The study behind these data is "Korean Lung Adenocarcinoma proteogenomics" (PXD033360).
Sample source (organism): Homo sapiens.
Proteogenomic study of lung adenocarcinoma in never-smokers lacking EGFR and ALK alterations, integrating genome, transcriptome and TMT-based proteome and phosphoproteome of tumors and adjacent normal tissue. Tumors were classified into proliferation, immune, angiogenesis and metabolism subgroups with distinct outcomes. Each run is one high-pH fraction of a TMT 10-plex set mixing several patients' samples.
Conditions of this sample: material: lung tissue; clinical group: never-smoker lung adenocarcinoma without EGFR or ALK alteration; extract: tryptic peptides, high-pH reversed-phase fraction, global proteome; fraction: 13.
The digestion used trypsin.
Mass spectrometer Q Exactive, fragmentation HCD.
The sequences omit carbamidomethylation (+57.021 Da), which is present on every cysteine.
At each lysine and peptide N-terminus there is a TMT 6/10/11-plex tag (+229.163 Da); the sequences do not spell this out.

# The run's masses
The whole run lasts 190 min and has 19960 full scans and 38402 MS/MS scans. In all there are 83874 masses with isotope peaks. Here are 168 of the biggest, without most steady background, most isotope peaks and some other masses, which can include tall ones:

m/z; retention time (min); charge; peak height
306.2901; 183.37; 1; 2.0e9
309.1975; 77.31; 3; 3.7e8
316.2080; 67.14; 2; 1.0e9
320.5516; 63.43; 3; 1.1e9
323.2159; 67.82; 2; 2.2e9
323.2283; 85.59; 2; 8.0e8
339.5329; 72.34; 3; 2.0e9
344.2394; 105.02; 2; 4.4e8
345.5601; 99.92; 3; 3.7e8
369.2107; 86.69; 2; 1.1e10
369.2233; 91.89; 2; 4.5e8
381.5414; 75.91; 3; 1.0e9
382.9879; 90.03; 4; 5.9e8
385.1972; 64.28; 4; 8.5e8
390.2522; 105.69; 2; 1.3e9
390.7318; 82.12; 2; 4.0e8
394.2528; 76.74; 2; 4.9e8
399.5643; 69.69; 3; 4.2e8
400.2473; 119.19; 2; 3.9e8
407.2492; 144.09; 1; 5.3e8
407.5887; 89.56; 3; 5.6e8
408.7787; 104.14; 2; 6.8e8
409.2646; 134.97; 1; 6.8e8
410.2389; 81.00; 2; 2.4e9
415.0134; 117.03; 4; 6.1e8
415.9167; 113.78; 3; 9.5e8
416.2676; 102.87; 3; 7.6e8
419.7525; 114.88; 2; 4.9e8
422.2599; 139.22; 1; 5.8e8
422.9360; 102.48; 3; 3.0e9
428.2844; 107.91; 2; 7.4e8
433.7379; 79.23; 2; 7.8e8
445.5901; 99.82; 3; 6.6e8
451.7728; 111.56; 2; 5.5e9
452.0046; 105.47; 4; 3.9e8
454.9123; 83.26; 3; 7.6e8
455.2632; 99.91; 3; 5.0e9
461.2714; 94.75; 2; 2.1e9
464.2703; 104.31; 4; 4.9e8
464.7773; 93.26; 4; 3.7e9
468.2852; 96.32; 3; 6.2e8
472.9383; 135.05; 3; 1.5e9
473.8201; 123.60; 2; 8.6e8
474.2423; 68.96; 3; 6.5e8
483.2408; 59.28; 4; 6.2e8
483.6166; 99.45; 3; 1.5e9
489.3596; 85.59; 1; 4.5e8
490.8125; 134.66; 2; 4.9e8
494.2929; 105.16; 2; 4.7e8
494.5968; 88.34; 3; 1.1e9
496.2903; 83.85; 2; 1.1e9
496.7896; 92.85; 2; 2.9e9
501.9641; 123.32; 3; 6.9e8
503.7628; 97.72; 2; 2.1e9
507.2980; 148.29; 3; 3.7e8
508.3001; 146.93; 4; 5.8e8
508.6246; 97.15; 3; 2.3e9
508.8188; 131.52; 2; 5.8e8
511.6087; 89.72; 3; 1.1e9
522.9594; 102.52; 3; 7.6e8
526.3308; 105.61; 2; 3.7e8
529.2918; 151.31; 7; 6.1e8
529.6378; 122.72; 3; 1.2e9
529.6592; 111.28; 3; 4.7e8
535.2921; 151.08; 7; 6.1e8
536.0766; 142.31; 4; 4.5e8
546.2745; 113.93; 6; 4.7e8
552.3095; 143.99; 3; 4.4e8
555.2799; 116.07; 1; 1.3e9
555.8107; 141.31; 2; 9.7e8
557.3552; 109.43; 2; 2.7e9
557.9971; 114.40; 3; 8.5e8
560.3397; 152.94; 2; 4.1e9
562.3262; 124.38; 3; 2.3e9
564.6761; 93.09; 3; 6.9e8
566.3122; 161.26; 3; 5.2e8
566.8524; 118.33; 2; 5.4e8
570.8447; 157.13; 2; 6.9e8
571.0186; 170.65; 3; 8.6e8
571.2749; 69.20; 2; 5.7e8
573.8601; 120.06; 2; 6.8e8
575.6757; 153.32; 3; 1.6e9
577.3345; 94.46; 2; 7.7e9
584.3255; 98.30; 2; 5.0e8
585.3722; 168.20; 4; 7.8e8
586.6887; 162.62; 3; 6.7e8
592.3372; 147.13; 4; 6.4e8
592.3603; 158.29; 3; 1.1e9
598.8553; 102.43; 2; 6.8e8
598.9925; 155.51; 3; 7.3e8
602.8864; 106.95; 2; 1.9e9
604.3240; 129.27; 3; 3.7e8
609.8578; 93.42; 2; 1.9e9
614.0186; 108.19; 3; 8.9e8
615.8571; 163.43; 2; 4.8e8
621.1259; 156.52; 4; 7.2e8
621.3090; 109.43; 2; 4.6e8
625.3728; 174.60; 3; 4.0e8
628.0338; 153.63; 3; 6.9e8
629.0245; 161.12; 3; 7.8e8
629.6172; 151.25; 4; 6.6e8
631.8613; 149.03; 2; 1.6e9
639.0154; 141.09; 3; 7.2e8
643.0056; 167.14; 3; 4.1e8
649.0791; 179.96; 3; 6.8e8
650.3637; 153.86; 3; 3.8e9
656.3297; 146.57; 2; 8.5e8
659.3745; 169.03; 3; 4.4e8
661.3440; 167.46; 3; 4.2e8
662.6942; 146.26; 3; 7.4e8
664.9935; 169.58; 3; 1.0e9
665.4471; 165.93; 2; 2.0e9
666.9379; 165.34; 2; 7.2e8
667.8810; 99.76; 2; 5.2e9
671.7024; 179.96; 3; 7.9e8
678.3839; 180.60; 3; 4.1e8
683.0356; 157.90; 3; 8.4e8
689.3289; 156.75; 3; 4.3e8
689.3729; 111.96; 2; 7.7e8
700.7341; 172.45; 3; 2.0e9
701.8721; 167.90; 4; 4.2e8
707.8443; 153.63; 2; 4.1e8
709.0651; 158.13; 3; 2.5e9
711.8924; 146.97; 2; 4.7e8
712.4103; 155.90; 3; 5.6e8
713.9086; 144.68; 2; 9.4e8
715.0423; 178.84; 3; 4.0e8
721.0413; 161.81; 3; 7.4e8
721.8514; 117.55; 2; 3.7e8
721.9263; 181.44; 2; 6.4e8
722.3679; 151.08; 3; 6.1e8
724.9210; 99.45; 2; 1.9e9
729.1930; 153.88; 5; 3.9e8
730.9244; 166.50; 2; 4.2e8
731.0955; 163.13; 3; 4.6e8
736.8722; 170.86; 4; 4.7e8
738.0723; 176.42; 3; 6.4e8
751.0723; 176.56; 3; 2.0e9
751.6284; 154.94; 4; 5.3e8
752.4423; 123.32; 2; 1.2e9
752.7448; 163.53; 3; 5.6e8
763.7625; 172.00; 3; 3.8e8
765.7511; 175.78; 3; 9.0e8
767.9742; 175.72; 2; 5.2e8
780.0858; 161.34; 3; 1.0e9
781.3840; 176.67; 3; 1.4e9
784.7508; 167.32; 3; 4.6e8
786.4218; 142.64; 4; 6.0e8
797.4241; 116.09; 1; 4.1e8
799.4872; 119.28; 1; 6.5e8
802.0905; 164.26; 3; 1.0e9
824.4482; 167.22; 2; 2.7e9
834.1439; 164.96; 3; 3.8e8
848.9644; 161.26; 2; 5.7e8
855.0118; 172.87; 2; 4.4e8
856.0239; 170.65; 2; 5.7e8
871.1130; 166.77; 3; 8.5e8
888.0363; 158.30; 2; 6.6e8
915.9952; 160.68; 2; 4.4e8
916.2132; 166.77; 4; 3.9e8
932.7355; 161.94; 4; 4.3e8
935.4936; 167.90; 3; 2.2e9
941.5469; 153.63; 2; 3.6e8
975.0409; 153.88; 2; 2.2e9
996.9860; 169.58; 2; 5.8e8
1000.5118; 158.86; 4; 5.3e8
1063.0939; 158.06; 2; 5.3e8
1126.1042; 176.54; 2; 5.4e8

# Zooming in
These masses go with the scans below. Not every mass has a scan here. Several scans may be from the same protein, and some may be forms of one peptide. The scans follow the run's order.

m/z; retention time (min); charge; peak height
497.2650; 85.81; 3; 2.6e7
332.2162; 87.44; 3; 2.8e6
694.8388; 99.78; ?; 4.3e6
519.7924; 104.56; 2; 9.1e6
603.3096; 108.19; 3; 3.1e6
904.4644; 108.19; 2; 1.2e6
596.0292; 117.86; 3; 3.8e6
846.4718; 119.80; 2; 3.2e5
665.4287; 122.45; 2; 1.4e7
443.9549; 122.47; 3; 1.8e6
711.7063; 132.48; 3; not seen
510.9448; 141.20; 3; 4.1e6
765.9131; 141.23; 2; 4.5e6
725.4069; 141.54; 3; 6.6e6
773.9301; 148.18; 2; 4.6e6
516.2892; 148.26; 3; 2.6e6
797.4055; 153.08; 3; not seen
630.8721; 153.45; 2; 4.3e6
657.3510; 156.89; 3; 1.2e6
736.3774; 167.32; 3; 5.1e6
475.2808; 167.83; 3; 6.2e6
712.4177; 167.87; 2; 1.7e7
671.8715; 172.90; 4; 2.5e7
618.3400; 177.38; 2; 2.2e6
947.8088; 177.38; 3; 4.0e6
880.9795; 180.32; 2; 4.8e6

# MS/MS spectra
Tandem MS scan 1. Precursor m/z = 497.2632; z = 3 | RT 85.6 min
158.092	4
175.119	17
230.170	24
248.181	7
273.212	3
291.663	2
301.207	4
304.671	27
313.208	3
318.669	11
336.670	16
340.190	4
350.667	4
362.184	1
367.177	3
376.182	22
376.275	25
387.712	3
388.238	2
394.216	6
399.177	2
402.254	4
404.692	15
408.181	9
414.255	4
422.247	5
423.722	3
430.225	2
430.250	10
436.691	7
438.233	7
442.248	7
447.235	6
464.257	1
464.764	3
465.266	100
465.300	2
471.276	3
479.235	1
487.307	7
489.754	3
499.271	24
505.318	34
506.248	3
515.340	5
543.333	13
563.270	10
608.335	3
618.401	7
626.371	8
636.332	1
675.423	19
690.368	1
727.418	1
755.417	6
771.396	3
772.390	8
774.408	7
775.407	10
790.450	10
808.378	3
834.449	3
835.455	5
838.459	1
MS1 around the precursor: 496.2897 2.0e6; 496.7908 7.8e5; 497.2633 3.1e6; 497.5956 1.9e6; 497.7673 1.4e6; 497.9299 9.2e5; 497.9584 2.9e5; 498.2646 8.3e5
Shortlist:
1. M(+15.99)EGHDGIEK (prob. 99%)
Protein: E3 ubiquitin-protein ligase DTX3L (DTX3L, Q8TDB6)
Peak annotations: 376.28 y1; 505.32 y2; 618.40 y3; 675.42 y4; 790.45 y5; 464.26 y6++; 506.25 b2; 563.27 b3; 350.67 b4++; 408.18 b5++; 436.69 b6++; 487.31 y2-H2O; 442.25 b2-CH4SO; 499.27 b3-CH4SO; 636.33 b4-CH4SO; 399.18 b5-H2O++; 808.38 b6-CH4SO; 230.17 tag ion

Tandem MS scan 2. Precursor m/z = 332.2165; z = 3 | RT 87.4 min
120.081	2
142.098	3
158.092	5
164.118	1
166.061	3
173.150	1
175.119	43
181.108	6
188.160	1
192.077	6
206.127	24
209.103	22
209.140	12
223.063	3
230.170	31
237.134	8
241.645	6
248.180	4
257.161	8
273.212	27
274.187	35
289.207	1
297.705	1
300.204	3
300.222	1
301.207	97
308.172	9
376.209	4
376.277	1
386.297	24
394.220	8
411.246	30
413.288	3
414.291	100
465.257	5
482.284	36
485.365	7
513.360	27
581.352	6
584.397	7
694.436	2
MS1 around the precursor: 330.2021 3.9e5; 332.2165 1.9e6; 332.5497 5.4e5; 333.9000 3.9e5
Shortlist:
1. ALVAHVR (prob. 99%)
Protein: Mediator of RNA polymerase II transcription subunit 23 (MED23, Q9ULK4)
Peak annotations: 175.12 y1; 274.19 y2; 411.25 y3; 206.13 y3++; 482.28 y4; 241.65 y4++; 581.35 y5; 694.44 y6; 301.21 b1; 414.29 b2; 513.36 b3; 584.40 b4; 158.09 y1-NH3; 257.16 y2-NH3; 394.22 y3-NH3; 465.26 y4-NH3; 273.21 a1; 386.30 a2; 485.37 a3; 181.11 internal AH-CO; 209.10 internal AH; 209.14 internal HV-CO; 237.13 internal HV; 308.17 internal VAH; 230.17 tag ion

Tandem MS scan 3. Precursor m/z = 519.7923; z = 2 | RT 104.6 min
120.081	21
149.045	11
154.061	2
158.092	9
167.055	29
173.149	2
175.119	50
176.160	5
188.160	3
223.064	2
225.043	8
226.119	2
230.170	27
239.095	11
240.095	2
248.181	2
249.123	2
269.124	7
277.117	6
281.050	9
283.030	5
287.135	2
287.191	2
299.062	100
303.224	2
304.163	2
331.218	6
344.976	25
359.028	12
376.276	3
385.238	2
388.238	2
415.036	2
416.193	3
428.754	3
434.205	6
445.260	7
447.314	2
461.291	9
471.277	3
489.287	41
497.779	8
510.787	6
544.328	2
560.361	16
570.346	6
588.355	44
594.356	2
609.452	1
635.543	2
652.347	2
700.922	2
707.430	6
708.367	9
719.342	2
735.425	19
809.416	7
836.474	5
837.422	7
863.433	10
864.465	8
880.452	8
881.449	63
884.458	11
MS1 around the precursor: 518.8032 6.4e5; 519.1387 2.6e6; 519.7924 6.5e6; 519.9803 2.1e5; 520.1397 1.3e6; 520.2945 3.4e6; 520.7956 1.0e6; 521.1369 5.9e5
Shortlist:
1. TGTVFER (prob. 99%)
Protein: Mucin-6 (MUC6, Q6W4X9)
Peak annotations: 175.12 y1; 304.16 y2; 708.37 y6; 331.22 b1; 388.24 b2; 489.29 b3; 588.36 b4; 735.43 b5; 864.47 b6; 158.09 y1-NH3; 287.14 y2-NH3; 434.21 y3-NH3; 471.28 b3-H2O; 570.35 b4-H2O; 303.22 a1; 461.29 a3; 560.36 a4; 707.43 a5; 836.47 a6; 510.79 parent-H2O++; 120.08 immonium F; 230.17 tag ion

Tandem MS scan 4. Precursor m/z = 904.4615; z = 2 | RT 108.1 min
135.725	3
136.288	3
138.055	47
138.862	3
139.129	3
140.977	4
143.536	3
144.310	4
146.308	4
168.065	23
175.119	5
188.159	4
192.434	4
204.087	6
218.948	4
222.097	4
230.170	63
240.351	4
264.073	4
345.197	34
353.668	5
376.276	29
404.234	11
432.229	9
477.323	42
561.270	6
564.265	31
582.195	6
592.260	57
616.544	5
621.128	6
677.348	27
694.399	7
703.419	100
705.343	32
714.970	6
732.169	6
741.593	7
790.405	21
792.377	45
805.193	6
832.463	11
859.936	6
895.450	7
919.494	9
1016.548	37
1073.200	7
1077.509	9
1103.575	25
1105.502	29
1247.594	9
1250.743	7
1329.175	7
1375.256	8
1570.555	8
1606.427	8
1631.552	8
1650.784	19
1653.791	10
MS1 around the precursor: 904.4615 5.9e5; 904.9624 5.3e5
Shortlist:
1. DSCISPSEPETK (prob. 99%)
Protein: E3 ubiquitin-protein ligase DTX3L (DTX3L, Q8TDB6)
Peak annotations: 376.28 y1; 477.32 y2; 703.42 y4; 832.46 y5; 919.49 y6; 1016.55 y7; 1103.58 y8; 345.20 b1; 432.23 b2; 592.26 b3; 705.34 b4; 792.38 b5; 1105.50 b8; 404.23 a2; 564.27 a3; 677.35 a4; 1077.51 a8; 895.45 parent-H2O++; 230.17 tag ion

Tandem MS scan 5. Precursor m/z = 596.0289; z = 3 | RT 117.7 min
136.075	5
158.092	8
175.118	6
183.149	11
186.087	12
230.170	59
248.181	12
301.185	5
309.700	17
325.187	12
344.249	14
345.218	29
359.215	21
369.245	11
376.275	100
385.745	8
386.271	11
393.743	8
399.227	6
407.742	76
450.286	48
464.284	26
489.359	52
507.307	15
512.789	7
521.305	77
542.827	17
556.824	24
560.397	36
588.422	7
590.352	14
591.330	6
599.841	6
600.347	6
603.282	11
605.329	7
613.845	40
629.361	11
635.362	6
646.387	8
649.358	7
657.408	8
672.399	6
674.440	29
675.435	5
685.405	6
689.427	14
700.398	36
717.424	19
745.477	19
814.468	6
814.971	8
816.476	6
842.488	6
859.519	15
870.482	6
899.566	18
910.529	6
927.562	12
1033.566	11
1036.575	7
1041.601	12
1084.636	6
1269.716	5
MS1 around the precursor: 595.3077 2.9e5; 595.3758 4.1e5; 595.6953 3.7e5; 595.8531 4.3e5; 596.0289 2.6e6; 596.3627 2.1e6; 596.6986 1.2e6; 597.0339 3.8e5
Shortlist:
1. RPYAPINANAIK (prob. 99%)
Protein: Metastasis-associated protein MTA2 (MTA2, O94776)
Peak annotations: 376.28 y1; 489.36 y2; 560.40 y3; 674.44 y4; 745.48 y5; 859.52 y6; 386.27 b1; 646.39 b3; 717.42 b4; 359.22 b4++; 407.74 b5++; 927.56 b6; 464.28 b6++; 1041.60 b7; 521.31 b7++; 556.82 b8++; 613.85 b9++; 649.36 b10++; 657.41 y4-NH3; 842.49 y6-NH3; 629.36 b3-NH3; 700.40 b4-NH3; 399.23 b5-NH3++; 910.53 b6-NH3; 512.79 b7-NH3++; 605.33 b9-NH3++; 689.43 a4; 899.57 a6; 590.35 parent-NH3+++; 158.09 internal NA-CO; 186.09 internal NA; 325.19 internal PIN; 136.08 immonium Y; 230.17 tag ion

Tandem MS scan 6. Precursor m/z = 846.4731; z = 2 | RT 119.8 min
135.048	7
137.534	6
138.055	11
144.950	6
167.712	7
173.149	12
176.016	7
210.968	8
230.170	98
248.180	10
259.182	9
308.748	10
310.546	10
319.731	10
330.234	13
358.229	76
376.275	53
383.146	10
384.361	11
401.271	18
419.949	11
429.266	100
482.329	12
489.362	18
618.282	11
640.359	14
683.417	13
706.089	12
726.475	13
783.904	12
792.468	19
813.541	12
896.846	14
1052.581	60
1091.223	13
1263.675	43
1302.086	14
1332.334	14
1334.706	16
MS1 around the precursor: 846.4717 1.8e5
Shortlist:
1. QAPNPYSSEIK (prob. 99%)
Protein: 3'-5' exoribonuclease HELZ2 (HELZ2, Q9BYK8)
Peak annotations: 376.28 y1; 489.36 y2; 792.47 y5; 1052.58 y7; 1263.68 y9; 1334.71 y10; 358.23 b1; 429.27 b2; 640.36 b4; 330.23 a1; 401.27 a2; 230.17 tag ion

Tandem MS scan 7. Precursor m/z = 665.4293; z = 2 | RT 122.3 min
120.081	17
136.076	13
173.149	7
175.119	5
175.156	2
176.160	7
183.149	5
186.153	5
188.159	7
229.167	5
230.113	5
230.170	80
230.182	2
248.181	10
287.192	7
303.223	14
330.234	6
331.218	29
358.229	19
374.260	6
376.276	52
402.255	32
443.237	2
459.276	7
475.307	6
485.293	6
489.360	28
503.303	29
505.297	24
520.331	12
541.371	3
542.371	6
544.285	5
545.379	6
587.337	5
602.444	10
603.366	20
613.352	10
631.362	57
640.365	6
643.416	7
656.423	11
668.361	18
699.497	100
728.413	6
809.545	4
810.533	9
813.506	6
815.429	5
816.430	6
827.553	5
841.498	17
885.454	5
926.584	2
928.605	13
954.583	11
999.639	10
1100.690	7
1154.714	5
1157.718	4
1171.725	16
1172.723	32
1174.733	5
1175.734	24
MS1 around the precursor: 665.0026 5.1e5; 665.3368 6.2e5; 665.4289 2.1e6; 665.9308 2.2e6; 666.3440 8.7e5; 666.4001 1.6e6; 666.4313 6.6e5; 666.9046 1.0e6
Shortlist:
1. TATQPLLK (prob. 99%)
Protein: Solute carrier family 12 member 2 (SLC12A2, P55011)
Peak annotations: 376.28 y1; 489.36 y2; 602.44 y3; 699.50 y4; 827.55 y5; 928.61 y6; 999.64 y7; 331.22 b1; 402.26 b2; 503.30 b3; 631.36 b4; 728.41 b5; 841.50 b6; 954.58 b7; 810.53 y5-NH3; 485.29 b3-H2O; 613.35 b4-H2O; 303.22 a1; 374.26 a2; 475.31 a3; 603.37 a4; 813.51 a6; 926.58 a7; 656.42 parent-H2O++; 230.11 internal TQ; 230.17 tag ion

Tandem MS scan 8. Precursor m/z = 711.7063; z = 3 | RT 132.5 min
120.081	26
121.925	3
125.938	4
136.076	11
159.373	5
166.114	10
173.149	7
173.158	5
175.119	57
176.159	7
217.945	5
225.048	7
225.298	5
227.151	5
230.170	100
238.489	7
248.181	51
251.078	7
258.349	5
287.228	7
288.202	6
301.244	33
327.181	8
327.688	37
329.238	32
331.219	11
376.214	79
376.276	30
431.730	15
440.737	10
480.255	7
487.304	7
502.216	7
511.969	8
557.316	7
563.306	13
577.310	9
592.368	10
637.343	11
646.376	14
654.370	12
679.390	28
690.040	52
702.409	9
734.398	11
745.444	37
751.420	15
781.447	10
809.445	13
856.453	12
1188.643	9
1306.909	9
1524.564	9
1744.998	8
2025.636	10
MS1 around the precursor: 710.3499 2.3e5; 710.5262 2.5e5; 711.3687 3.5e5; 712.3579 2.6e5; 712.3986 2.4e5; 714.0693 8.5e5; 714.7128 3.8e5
Shortlist:
1. VSM(+15.99)FVLGTGDEPPPERR as its M+1 isotope (prob. 99%)
Protein: Myoferlin (MYOF, Q9NZM1)
Peak annotations: 175.12 y1; 331.22 y2; 166.11 y2++; 557.32 y4; 654.37 y5; 327.69 y5++; 751.42 y6; 376.21 y6++; 440.74 y7++; 329.24 b1; 563.31 b3; 809.45 b5; 637.34 y5-NH3; 734.40 y6-NH3; 431.73 y7-H2O++; 646.38 b4-CH4SO; 745.44 b5-CH4SO; 1188.64 b10-CH4SO; 301.24 a1; 781.45 a5; 690.04 parent-CH4SO+++; 480.26 internal PPER; 577.31 internal PPPER; 120.08 immonium F; 230.17 tag ion

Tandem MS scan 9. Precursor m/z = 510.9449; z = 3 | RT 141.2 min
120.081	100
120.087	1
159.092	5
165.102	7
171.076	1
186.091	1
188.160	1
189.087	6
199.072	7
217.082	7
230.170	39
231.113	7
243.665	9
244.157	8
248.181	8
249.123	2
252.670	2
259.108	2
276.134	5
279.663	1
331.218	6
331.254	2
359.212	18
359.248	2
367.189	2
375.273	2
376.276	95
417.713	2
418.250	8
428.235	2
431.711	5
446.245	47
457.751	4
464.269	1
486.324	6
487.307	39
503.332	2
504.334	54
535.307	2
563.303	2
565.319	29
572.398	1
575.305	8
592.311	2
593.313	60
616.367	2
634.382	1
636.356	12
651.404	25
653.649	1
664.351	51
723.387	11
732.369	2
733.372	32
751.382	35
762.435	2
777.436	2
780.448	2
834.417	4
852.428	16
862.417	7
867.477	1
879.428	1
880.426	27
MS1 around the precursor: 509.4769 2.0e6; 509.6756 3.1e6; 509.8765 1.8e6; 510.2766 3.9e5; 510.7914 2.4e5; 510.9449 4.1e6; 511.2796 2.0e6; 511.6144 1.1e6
Shortlist:
1. ESFASEFQK (prob. 99%)
Protein: E3 ubiquitin-protein ligase DTX3L (DTX3L, Q8TDB6)
Peak annotations: 376.28 y1; 504.33 y2; 252.67 y2++; 651.40 y3; 780.45 y4; 867.48 y5; 359.21 b1; 446.25 b2; 593.31 b3; 664.35 b4; 751.38 b5; 880.43 b6; 359.25 y1-NH3; 486.32 y2-H2O; 487.31 y2-NH3; 244.16 y2-NH3++; 634.38 y3-NH3; 762.44 y4-H2O; 428.24 b2-H2O; 575.31 b3-H2O; 733.37 b5-H2O; 862.42 b6-H2O; 331.22 a1; 418.25 a2; 565.32 a3; 636.36 a4; 723.39 a5; 852.43 a6; 189.09 internal SE-CO; 199.07 internal SE-H2O; 217.08 internal SE; 276.13 internal FQ; 120.08 immonium F; 230.17 tag ion

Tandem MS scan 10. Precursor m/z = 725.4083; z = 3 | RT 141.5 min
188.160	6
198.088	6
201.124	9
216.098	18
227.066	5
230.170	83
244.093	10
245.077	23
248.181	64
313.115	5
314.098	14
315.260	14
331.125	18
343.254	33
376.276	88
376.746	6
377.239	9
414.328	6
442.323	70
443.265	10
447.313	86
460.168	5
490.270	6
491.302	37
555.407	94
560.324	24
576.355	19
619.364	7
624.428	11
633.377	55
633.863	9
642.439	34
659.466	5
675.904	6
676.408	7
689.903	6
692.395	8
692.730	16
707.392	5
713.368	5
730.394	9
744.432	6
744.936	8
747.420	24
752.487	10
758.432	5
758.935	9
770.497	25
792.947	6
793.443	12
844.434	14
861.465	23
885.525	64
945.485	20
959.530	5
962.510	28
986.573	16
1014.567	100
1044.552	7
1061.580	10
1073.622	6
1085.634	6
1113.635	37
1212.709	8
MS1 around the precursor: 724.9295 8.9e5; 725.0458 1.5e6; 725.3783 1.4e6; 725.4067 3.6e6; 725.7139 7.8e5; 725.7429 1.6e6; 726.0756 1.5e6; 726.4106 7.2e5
Shortlist:
1. IVISQDEVVTNNGEAK (prob. 99%)
Protein: Mucin-6 (MUC6, Q6W4X9)
Peak annotations: 376.28 y1; 447.31 y2; 576.36 y3; 633.38 y4; 747.42 y5; 861.47 y6; 962.51 y7; 1061.58 y8; 343.25 b1; 442.32 b2; 555.41 b3; 642.44 b4; 770.50 b5; 885.53 b6; 1014.57 b7; 1113.64 b8; 1212.71 b9; 730.39 y5-NH3; 844.43 y6-NH3; 945.49 y7-NH3; 1044.55 y8-NH3; 624.43 b4-H2O; 752.49 b5-H2O; 315.26 a1; 414.33 a2; 986.57 a7; 1085.63 a8; 198.09 internal SQ-H2O; 201.12 internal IS; 216.10 internal SQ; 227.07 internal DE-H2O; 244.09 internal QD; 245.08 internal DE; 313.12 internal SQD-H2O; 331.13 internal SQD; 460.17 internal SQDE; 230.17 tag ion

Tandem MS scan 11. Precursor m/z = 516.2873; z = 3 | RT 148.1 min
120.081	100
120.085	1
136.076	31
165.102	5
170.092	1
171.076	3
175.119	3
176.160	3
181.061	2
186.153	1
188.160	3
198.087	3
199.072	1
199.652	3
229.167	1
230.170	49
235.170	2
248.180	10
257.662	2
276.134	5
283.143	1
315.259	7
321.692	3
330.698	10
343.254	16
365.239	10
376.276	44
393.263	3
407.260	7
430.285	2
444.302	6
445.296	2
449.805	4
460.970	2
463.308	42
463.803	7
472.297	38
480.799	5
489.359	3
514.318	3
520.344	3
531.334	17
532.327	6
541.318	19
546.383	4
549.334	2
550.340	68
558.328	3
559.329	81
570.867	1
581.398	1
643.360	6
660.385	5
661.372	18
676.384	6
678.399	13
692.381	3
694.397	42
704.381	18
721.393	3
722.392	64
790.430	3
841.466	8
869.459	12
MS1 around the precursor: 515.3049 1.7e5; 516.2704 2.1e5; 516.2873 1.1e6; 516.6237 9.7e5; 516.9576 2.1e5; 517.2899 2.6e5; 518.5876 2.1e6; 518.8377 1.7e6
Shortlist:
1. LESYFQSSK (prob. 99%)
Protein: E3 ubiquitin-protein ligase DTX3L (DTX3L, Q8TDB6)
Peak annotations: 376.28 y1; 463.31 y2; 550.34 y3; 678.40 y4; 343.25 b1; 472.30 b2; 559.33 b3; 722.39 b4; 869.46 b5; 445.30 y2-H2O; 532.33 y3-H2O; 660.39 y4-H2O; 661.37 y4-NH3; 330.70 y4-H2O++; 541.32 b3-H2O; 704.38 b4-H2O; 315.26 a1; 444.30 a2; 531.33 a3; 694.40 a4; 841.47 a5; 276.13 internal FQ; 120.08 immonium F; 136.08 immonium Y; 230.17 tag ion

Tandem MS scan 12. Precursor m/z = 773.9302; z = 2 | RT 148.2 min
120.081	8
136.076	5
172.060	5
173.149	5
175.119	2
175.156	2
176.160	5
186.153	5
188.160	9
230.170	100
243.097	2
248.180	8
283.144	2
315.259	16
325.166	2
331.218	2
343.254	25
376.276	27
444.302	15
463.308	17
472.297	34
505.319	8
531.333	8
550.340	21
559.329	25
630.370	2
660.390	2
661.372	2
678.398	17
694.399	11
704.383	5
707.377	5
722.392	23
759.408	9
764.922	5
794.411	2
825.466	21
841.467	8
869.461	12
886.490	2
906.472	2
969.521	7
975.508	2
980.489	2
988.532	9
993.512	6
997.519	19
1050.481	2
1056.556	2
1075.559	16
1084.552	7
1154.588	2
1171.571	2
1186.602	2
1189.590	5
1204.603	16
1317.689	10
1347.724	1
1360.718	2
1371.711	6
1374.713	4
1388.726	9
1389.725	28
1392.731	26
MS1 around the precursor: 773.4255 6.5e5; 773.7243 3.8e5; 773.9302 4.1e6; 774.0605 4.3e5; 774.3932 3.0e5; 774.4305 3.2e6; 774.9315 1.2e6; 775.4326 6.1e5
Same neutral mass as scan 11, at another charge and at about the same time. The peaks in common include that scan's b2, b3, b4, b5, y1, y2, y3 and y4.
Shortlist:
1. LESYFQSSK (prob. 99%)
Protein: E3 ubiquitin-protein ligase DTX3L (DTX3L, Q8TDB6)
Peak annotations: 376.28 y1; 463.31 y2; 550.34 y3; 678.40 y4; 825.47 y5; 988.53 y6; 1075.56 y7; 1204.60 y8; 343.25 b1; 472.30 b2; 559.33 b3; 722.39 b4; 869.46 b5; 997.52 b6; 1084.55 b7; 660.39 y4-H2O; 661.37 y4-NH3; 1186.60 y8-H2O; 704.38 b4-H2O; 980.49 b6-NH3; 315.26 a1; 444.30 a2; 531.33 a3; 694.40 a4; 841.47 a5; 969.52 a6; 1056.56 a7; 764.92 parent-H2O++; 120.08 immonium F; 136.08 immonium Y; 230.17 tag ion
Probably co-isolated: TLEGEFSVTM(+15.99)WSSDEK [z=3] - 505.32 y2; 630.37 b4; 707.38 y4; 759.41 b5; 794.41 y5; 906.47 b6; 993.51 b7

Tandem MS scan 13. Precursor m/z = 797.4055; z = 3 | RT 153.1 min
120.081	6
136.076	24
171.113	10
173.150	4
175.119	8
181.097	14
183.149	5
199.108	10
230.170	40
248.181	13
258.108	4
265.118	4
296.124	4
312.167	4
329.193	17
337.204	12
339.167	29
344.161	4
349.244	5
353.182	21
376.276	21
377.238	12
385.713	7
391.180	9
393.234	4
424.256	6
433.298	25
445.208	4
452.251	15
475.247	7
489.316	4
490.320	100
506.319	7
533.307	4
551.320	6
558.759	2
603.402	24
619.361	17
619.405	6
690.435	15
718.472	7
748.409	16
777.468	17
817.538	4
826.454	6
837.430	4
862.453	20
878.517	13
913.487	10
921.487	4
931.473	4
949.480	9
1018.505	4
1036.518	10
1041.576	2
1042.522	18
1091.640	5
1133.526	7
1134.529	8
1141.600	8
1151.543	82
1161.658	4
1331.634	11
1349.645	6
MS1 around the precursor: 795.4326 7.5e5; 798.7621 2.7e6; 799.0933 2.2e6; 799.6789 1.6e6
Shortlist:
1. FLEENSSDPTYTSSLGGK (prob. 99%)
Protein: Ephrin type-B receptor 4 (EPHB4, P54760)
Peak annotations: 376.28 y1; 433.30 y2; 603.40 y4; 690.44 y5; 777.47 y6; 878.52 y7; 1041.58 y8; 377.24 b1; 490.32 b2; 619.36 b3; 748.41 b4; 862.45 b5; 949.48 b6; 1036.52 b7; 1151.54 b8; 1349.65 b10; 337.20 y5-NH3++; 931.47 b6-H2O; 1018.51 b7-H2O; 1133.53 b8-H2O; 1331.63 b10-H2O; 349.24 a1; 921.49 a6; 171.11 internal LG; 181.10 internal PT-H2O; 199.11 internal PT; 265.12 internal TY; 120.08 immonium F; 136.08 immonium Y; 230.17 tag ion; 1134.53 b8-H2O 13C

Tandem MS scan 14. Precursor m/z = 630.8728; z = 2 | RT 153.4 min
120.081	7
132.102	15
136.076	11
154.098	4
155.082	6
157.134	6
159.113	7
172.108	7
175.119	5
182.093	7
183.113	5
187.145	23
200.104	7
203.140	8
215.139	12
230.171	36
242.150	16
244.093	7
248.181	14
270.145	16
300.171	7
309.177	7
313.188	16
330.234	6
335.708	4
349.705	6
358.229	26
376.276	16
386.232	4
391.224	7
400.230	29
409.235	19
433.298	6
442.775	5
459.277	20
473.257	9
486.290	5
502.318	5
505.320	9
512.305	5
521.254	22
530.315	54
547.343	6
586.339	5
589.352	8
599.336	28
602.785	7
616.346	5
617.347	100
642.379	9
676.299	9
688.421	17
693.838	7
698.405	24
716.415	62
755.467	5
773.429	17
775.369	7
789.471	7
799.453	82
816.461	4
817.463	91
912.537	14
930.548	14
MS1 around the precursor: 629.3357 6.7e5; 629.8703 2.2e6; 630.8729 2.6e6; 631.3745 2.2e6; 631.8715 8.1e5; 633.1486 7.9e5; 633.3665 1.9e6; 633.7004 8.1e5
Shortlist:
1. QTASVTLQAI (prob. 99%)
Protein: MICOS complex subunit MIC60 (IMMT, Q16891)
Peak annotations: 132.10 y1; 203.14 y2; 358.23 b1; 459.28 b2; 530.32 b3; 617.35 b4; 716.42 b5; 817.46 b6; 930.55 b7; 313.19 y3-H2O; 512.31 b3-H2O; 599.34 b4-H2O; 698.41 b5-H2O; 799.45 b6-H2O; 912.54 b7-H2O; 330.23 a1; 502.32 a3; 589.35 a4; 688.42 a5; 789.47 a6; 172.11 internal QA-CO; 187.15 internal TL-CO; 200.10 internal QA; 215.14 internal TL; 242.15 internal LQ; 230.17 tag ion

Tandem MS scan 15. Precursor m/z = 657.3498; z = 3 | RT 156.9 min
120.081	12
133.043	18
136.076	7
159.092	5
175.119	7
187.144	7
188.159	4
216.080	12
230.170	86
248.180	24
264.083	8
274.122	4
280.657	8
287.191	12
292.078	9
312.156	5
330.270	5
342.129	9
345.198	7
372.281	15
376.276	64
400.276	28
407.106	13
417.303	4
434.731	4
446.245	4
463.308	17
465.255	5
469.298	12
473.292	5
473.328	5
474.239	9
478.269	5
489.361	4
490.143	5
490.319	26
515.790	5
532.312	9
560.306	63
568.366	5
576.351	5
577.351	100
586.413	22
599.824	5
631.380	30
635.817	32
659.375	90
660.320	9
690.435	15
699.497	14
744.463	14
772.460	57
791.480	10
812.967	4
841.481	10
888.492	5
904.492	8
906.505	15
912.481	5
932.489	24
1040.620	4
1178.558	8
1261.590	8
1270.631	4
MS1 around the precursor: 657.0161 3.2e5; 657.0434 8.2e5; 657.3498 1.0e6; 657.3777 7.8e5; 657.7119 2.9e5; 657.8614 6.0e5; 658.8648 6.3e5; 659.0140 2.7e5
Shortlist:
1. GICVICMDTISNK as its M+1 isotope (prob. 99%)
Protein: E3 ubiquitin-protein ligase DTX3L (DTX3L, Q8TDB6)
Peak annotations: 376.28 y1; 490.32 y2; 577.35 y3; 690.44 y4; 791.48 y5; 906.51 y6; 287.19 b1; 400.28 b2; 560.31 b3; 659.38 b4; 772.46 b5; 932.49 b6; 1178.56 b8; 473.29 y2-NH3; 888.49 y6-H2O; 1261.59 b9-H2O; 372.28 a2; 532.31 a3; 631.38 a4; 744.46 a5; 904.49 a6; 264.08 internal CM-CO; 274.12 internal IC; 292.08 internal CM; 407.11 internal CMD; 133.04 immonium C(cam); 230.17 tag ion

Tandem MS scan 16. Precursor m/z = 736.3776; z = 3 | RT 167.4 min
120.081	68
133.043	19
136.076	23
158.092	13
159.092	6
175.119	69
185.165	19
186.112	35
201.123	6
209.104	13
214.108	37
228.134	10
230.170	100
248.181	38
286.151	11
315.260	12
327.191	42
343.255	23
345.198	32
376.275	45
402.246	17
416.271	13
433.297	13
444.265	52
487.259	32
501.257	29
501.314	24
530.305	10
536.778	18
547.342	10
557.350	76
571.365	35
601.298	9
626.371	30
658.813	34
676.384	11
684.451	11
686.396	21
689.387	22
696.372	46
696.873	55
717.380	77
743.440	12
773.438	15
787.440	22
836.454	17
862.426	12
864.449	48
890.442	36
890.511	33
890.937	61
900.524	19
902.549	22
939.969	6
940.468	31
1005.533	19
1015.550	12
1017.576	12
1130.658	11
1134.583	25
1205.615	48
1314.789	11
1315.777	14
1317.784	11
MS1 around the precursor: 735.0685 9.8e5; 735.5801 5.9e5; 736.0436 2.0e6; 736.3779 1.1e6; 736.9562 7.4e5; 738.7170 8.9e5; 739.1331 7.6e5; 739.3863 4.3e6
Shortlist:
1. DVICFHAEDFLEVVQR as its M+1 isotope (prob. 99%)
Protein: Lysine-specific demethylase RSBN1L (RSBN1L, Q6PCB5)
Peak annotations: 175.12 y1; 402.25 y3; 501.31 y4; 743.44 y6; 890.51 y7; 1005.53 y8; 1134.58 y9; 1205.62 y10; 345.20 b1; 444.27 b2; 557.35 b3; 717.38 b4; 864.45 b5; 501.26 b6++; 536.78 b7++; 601.30 b8++; 658.81 b9++; 158.09 y1-NH3; 286.15 y2-NH3; 416.27 a2; 689.39 a4; 836.45 a5; 209.10 internal HA; 228.13 internal VQ; 120.08 immonium F; 133.04 immonium C(cam); 230.17 tag ion

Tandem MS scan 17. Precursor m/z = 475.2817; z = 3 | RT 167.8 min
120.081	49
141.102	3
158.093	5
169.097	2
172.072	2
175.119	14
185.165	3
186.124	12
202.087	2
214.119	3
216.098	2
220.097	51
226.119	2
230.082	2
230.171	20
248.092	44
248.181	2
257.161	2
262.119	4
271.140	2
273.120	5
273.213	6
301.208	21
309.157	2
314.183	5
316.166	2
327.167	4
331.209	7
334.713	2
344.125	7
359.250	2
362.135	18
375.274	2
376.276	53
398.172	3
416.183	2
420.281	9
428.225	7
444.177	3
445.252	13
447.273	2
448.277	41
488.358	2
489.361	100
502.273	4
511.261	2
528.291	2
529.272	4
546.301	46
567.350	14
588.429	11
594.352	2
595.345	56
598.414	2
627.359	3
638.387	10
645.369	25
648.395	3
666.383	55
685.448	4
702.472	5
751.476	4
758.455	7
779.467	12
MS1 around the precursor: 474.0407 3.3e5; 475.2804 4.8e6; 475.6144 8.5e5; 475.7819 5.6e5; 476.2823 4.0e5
Shortlist:
1. AFFALVTNGVR (prob. 99%)
Protein: 5'-AMP-activated protein kinase subunit gamma-1 (PRKAG1, P54619)
Peak annotations: 175.12 y1; 331.21 y3; 445.25 y4; 546.30 y5; 645.37 y6; 758.46 y7; 301.21 b1; 448.28 b2; 595.35 b3; 666.38 b4; 779.47 b5; 158.09 y1-NH3; 257.16 y2-NH3; 314.18 y3-NH3; 428.23 y4-NH3; 528.29 y5-H2O; 529.27 y5-NH3; 627.36 y6-H2O; 273.21 a1; 420.28 a2; 567.35 a3; 638.39 a4; 751.48 a5; 172.07 internal NG; 216.10 internal TN; 271.14 internal NGV; 273.12 internal TNG; 120.08 immonium F; 230.17 tag ion

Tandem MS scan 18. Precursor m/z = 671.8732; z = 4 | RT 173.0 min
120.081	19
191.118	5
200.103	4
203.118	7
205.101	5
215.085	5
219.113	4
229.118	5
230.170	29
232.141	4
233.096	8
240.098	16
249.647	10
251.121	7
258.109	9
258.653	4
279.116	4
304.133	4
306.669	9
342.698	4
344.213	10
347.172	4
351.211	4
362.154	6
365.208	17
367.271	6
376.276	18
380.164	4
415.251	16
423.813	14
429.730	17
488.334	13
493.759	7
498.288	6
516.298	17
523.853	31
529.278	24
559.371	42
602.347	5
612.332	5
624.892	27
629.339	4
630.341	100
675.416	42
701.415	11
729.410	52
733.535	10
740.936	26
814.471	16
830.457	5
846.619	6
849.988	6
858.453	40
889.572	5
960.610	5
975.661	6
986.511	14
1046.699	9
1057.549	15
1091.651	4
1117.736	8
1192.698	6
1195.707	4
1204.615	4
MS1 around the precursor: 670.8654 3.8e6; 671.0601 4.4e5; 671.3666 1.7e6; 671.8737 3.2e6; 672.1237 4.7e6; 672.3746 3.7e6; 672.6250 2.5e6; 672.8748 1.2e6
Shortlist:
1. NATNVEQAFMTMAAEIKK (prob. 99%)
Protein: Ras-related protein Rab-1B (RAB1B, Q9H0U4) (or a close relative)
Peak annotations: 376.28 y1; 733.54 y2; 367.27 y2++; 846.62 y3; 423.81 y3++; 975.66 y4; 488.33 y4++; 1046.70 y5; 523.85 y5++; 1117.74 y6; 559.37 y6++; 624.89 y7++; 675.42 y8++; 740.94 y9++; 814.47 y10++; 849.99 y11++; 344.21 b1; 415.25 b2; 516.30 b3; 630.34 b4; 729.41 b5; 858.45 b6; 986.51 b7; 1057.55 b8; 1204.62 b9; 498.29 b3-H2O; 612.33 b4-H2O; 602.35 a4; 701.42 a5; 830.46 a6; 191.12 internal AF-CO; 200.10 internal QA; 205.10 internal MT-CO; 215.09 internal MT-H2O; 219.11 internal AF; 229.12 internal VE; 233.10 internal MT; 240.10 internal EQ-H2O; 251.12 internal FM-CO; 258.11 internal EQ; 279.12 internal FM; 304.13 internal TMA; 347.17 internal QAF; 362.15 internal FMT-H2O; 380.16 internal FMT; 120.08 immonium F; 230.17 tag ion

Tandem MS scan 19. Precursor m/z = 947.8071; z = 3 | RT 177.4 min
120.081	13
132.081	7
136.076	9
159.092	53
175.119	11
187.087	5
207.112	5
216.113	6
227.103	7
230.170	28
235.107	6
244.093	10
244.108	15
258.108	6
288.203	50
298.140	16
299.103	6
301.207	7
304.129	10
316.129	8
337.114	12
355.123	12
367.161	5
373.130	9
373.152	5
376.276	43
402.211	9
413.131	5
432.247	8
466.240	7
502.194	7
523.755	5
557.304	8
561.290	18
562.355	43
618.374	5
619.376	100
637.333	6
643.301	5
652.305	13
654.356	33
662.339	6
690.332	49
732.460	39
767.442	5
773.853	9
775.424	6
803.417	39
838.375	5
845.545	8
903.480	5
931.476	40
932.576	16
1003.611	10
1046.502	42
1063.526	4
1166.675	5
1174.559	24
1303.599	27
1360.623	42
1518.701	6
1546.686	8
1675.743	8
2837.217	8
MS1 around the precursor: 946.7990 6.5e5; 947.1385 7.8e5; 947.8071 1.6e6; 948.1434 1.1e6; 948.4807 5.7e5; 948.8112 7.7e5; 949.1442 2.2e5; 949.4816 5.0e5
Shortlist:
1. AMEELQDQEGWEYASLIGWK (prob. 99%)
Protein: Myoferlin (MYOF, Q9NZM1)
Peak annotations: 376.28 y1; 562.36 y2; 619.38 y3; 732.46 y4; 845.55 y5; 932.58 y6; 1003.61 y7; 1166.68 y8; 301.21 b1; 432.25 b2; 561.29 b3; 690.33 b4; 803.42 b5; 931.48 b6; 1046.50 b7; 1174.56 b8; 1303.60 b9; 1360.62 b10; 1675.74 b12; 662.34 a4; 775.42 a5; 903.48 a6; 207.11 internal YA-CO; 216.11 internal GW-CO; 235.11 internal YA; 244.09 internal QD; 244.11 internal GW; 258.11 internal QE; 316.13 internal WE; 373.15 internal EGW; 502.19 internal EGWE; 136.08 immonium Y; 159.09 immonium W; 230.17 tag ion

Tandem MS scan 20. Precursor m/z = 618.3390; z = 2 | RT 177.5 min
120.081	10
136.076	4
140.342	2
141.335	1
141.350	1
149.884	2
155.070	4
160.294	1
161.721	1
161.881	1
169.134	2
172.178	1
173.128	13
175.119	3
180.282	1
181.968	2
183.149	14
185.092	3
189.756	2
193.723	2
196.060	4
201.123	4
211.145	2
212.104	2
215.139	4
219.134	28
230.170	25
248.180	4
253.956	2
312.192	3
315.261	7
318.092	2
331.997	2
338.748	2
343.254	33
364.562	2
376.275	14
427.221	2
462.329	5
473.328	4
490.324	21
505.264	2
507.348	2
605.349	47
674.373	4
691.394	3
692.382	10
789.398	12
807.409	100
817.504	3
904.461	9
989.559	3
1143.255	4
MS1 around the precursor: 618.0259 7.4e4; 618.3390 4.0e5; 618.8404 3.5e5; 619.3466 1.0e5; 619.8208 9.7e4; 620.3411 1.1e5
Shortlist:
1. LFDSDPITV (prob. 99%)
Protein: Clusterin (CLU, P10909)
Peak annotations: 219.13 y2; 343.25 b1; 490.32 b2; 605.35 b3; 692.38 b4; 807.41 b5; 904.46 b6; 201.12 y2-H2O; 674.37 b4-H2O; 789.40 b5-H2O; 315.26 a1; 462.33 a2; 183.15 internal PI-CO; 211.15 internal PI; 215.14 internal IT; 312.19 internal PIT; 318.09 internal DSD; 427.22 internal DPIT; 120.08 immonium F; 230.17 tag ion

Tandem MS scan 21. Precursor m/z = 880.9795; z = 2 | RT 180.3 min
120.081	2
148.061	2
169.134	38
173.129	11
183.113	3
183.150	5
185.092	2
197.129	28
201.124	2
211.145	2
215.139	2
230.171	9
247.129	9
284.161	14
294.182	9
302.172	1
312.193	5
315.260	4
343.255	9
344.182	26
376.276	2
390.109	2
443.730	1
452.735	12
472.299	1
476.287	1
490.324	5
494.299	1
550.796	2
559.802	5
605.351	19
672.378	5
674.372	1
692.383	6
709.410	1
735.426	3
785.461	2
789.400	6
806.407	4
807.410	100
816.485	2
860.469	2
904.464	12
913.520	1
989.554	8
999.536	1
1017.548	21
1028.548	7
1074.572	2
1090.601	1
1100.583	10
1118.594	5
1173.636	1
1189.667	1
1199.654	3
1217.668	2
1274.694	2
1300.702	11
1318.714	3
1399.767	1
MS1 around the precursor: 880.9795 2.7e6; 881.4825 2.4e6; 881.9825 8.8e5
Relative to scan 20, this peptide measures about 525.28 Da heavier. The peaks in common include scan 20's b1, b2, b3, b4, b5 and b6.
Shortlist:
1. LFDSDPITVTVPVE (prob. 99%)
Protein: Clusterin (CLU, P10909)
Peak annotations: 148.06 y1; 247.13 y2; 344.18 y3; 343.26 b1; 490.32 b2; 605.35 b3; 692.38 b4; 807.41 b5; 904.46 b6; 1017.55 b7; 1118.59 b8; 1217.67 b9; 1318.71 b10; 674.37 b4-H2O; 789.40 b5-H2O; 999.54 b7-H2O; 1100.58 b8-H2O; 1199.65 b9-H2O; 1300.70 b10-H2O; 1399.77 b11-H2O; 315.26 a1; 989.55 a7; 1090.60 a8; 1189.67 a9; 169.13 internal VP-CO; 173.13 internal TV-CO; 183.11 internal TV-H2O; 183.15 internal PI-CO; 197.13 internal VP; 201.12 internal TV; 211.15 internal PI; 215.14 internal IT; 284.16 internal TVT-H2O; 294.18 internal PIT-H2O; 302.17 internal TVT; 312.19 internal PIT; 120.08 immonium F; 230.17 tag ion

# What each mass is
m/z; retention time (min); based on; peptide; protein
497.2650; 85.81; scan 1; M(+15.99)EGHDGIEK; DTX3L
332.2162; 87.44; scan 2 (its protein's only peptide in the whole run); ALVAHVR; MED23 (rests on one peptide)
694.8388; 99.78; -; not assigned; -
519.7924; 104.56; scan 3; TGTVFER; MUC6
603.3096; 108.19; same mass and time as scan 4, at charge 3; DSCISPSEPETK; DTX3L
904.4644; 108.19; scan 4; DSCISPSEPETK; DTX3L
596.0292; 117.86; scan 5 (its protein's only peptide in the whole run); RPYAPINANAIK; MTA2 (rests on one peptide)
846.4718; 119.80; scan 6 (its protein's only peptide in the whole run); QAPNPYSSEIK; HELZ2 (rests on one peptide)
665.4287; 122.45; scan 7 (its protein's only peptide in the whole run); TATQPLLK; SLC12A2 (rests on one peptide)
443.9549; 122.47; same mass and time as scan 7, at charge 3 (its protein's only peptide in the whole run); TATQPLLK; SLC12A2 (rests on one peptide)
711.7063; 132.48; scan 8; VSM(+15.99)FVLGTGDEPPPERR as its M+1 isotope; MYOF
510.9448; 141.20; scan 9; ESFASEFQK; DTX3L
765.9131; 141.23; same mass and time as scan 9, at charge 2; ESFASEFQK; DTX3L
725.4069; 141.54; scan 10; IVISQDEVVTNNGEAK; MUC6
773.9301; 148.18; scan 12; LESYFQSSK; DTX3L
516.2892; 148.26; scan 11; LESYFQSSK; DTX3L
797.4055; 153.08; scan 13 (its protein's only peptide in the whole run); FLEENSSDPTYTSSLGGK; EPHB4 (rests on one peptide)
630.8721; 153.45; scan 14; QTASVTLQAI; IMMT
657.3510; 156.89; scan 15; GICVICMDTISNK as its M+1 isotope; DTX3L
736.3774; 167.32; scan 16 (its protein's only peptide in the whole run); DVICFHAEDFLEVVQR as its M+1 isotope; RSBN1L (rests on one peptide)
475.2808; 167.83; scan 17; AFFALVTNGVR; PRKAG1
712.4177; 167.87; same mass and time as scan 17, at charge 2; AFFALVTNGVR; PRKAG1
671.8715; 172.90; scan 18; NATNVEQAFMTMAAEIKK; RAB1B (or a close relative)
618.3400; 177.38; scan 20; LFDSDPITV; CLU
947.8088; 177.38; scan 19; AMEELQDQEGWEYASLIGWK; MYOF
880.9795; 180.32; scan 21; LFDSDPITVTVPVE; CLU

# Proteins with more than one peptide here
- Scans 1, 4, 9, 11, 12 and 15: 5 peptides of E3 ubiquitin-protein ligase DTX3L (DTX3L, Q8TDB6). These scans cover residues 26-34, 165-173, 217-228, 292-300 and 559-571 of its 740 residues.
- Scans 3 and 10: 2 peptides of Mucin-6 (MUC6, Q6W4X9). These scans cover residues 463-478 and 598-604 of its 2439 residues.
- Scans 8 and 19: 2 peptides of Myoferlin (MYOF, Q9NZM1). These scans cover residues 318-334 and 1041-1060 of its 2061 residues.
- Scans 20 and 21: 2 peptides of Clusterin (CLU, P10909). These scans cover residues 409-422 of its 449 residues.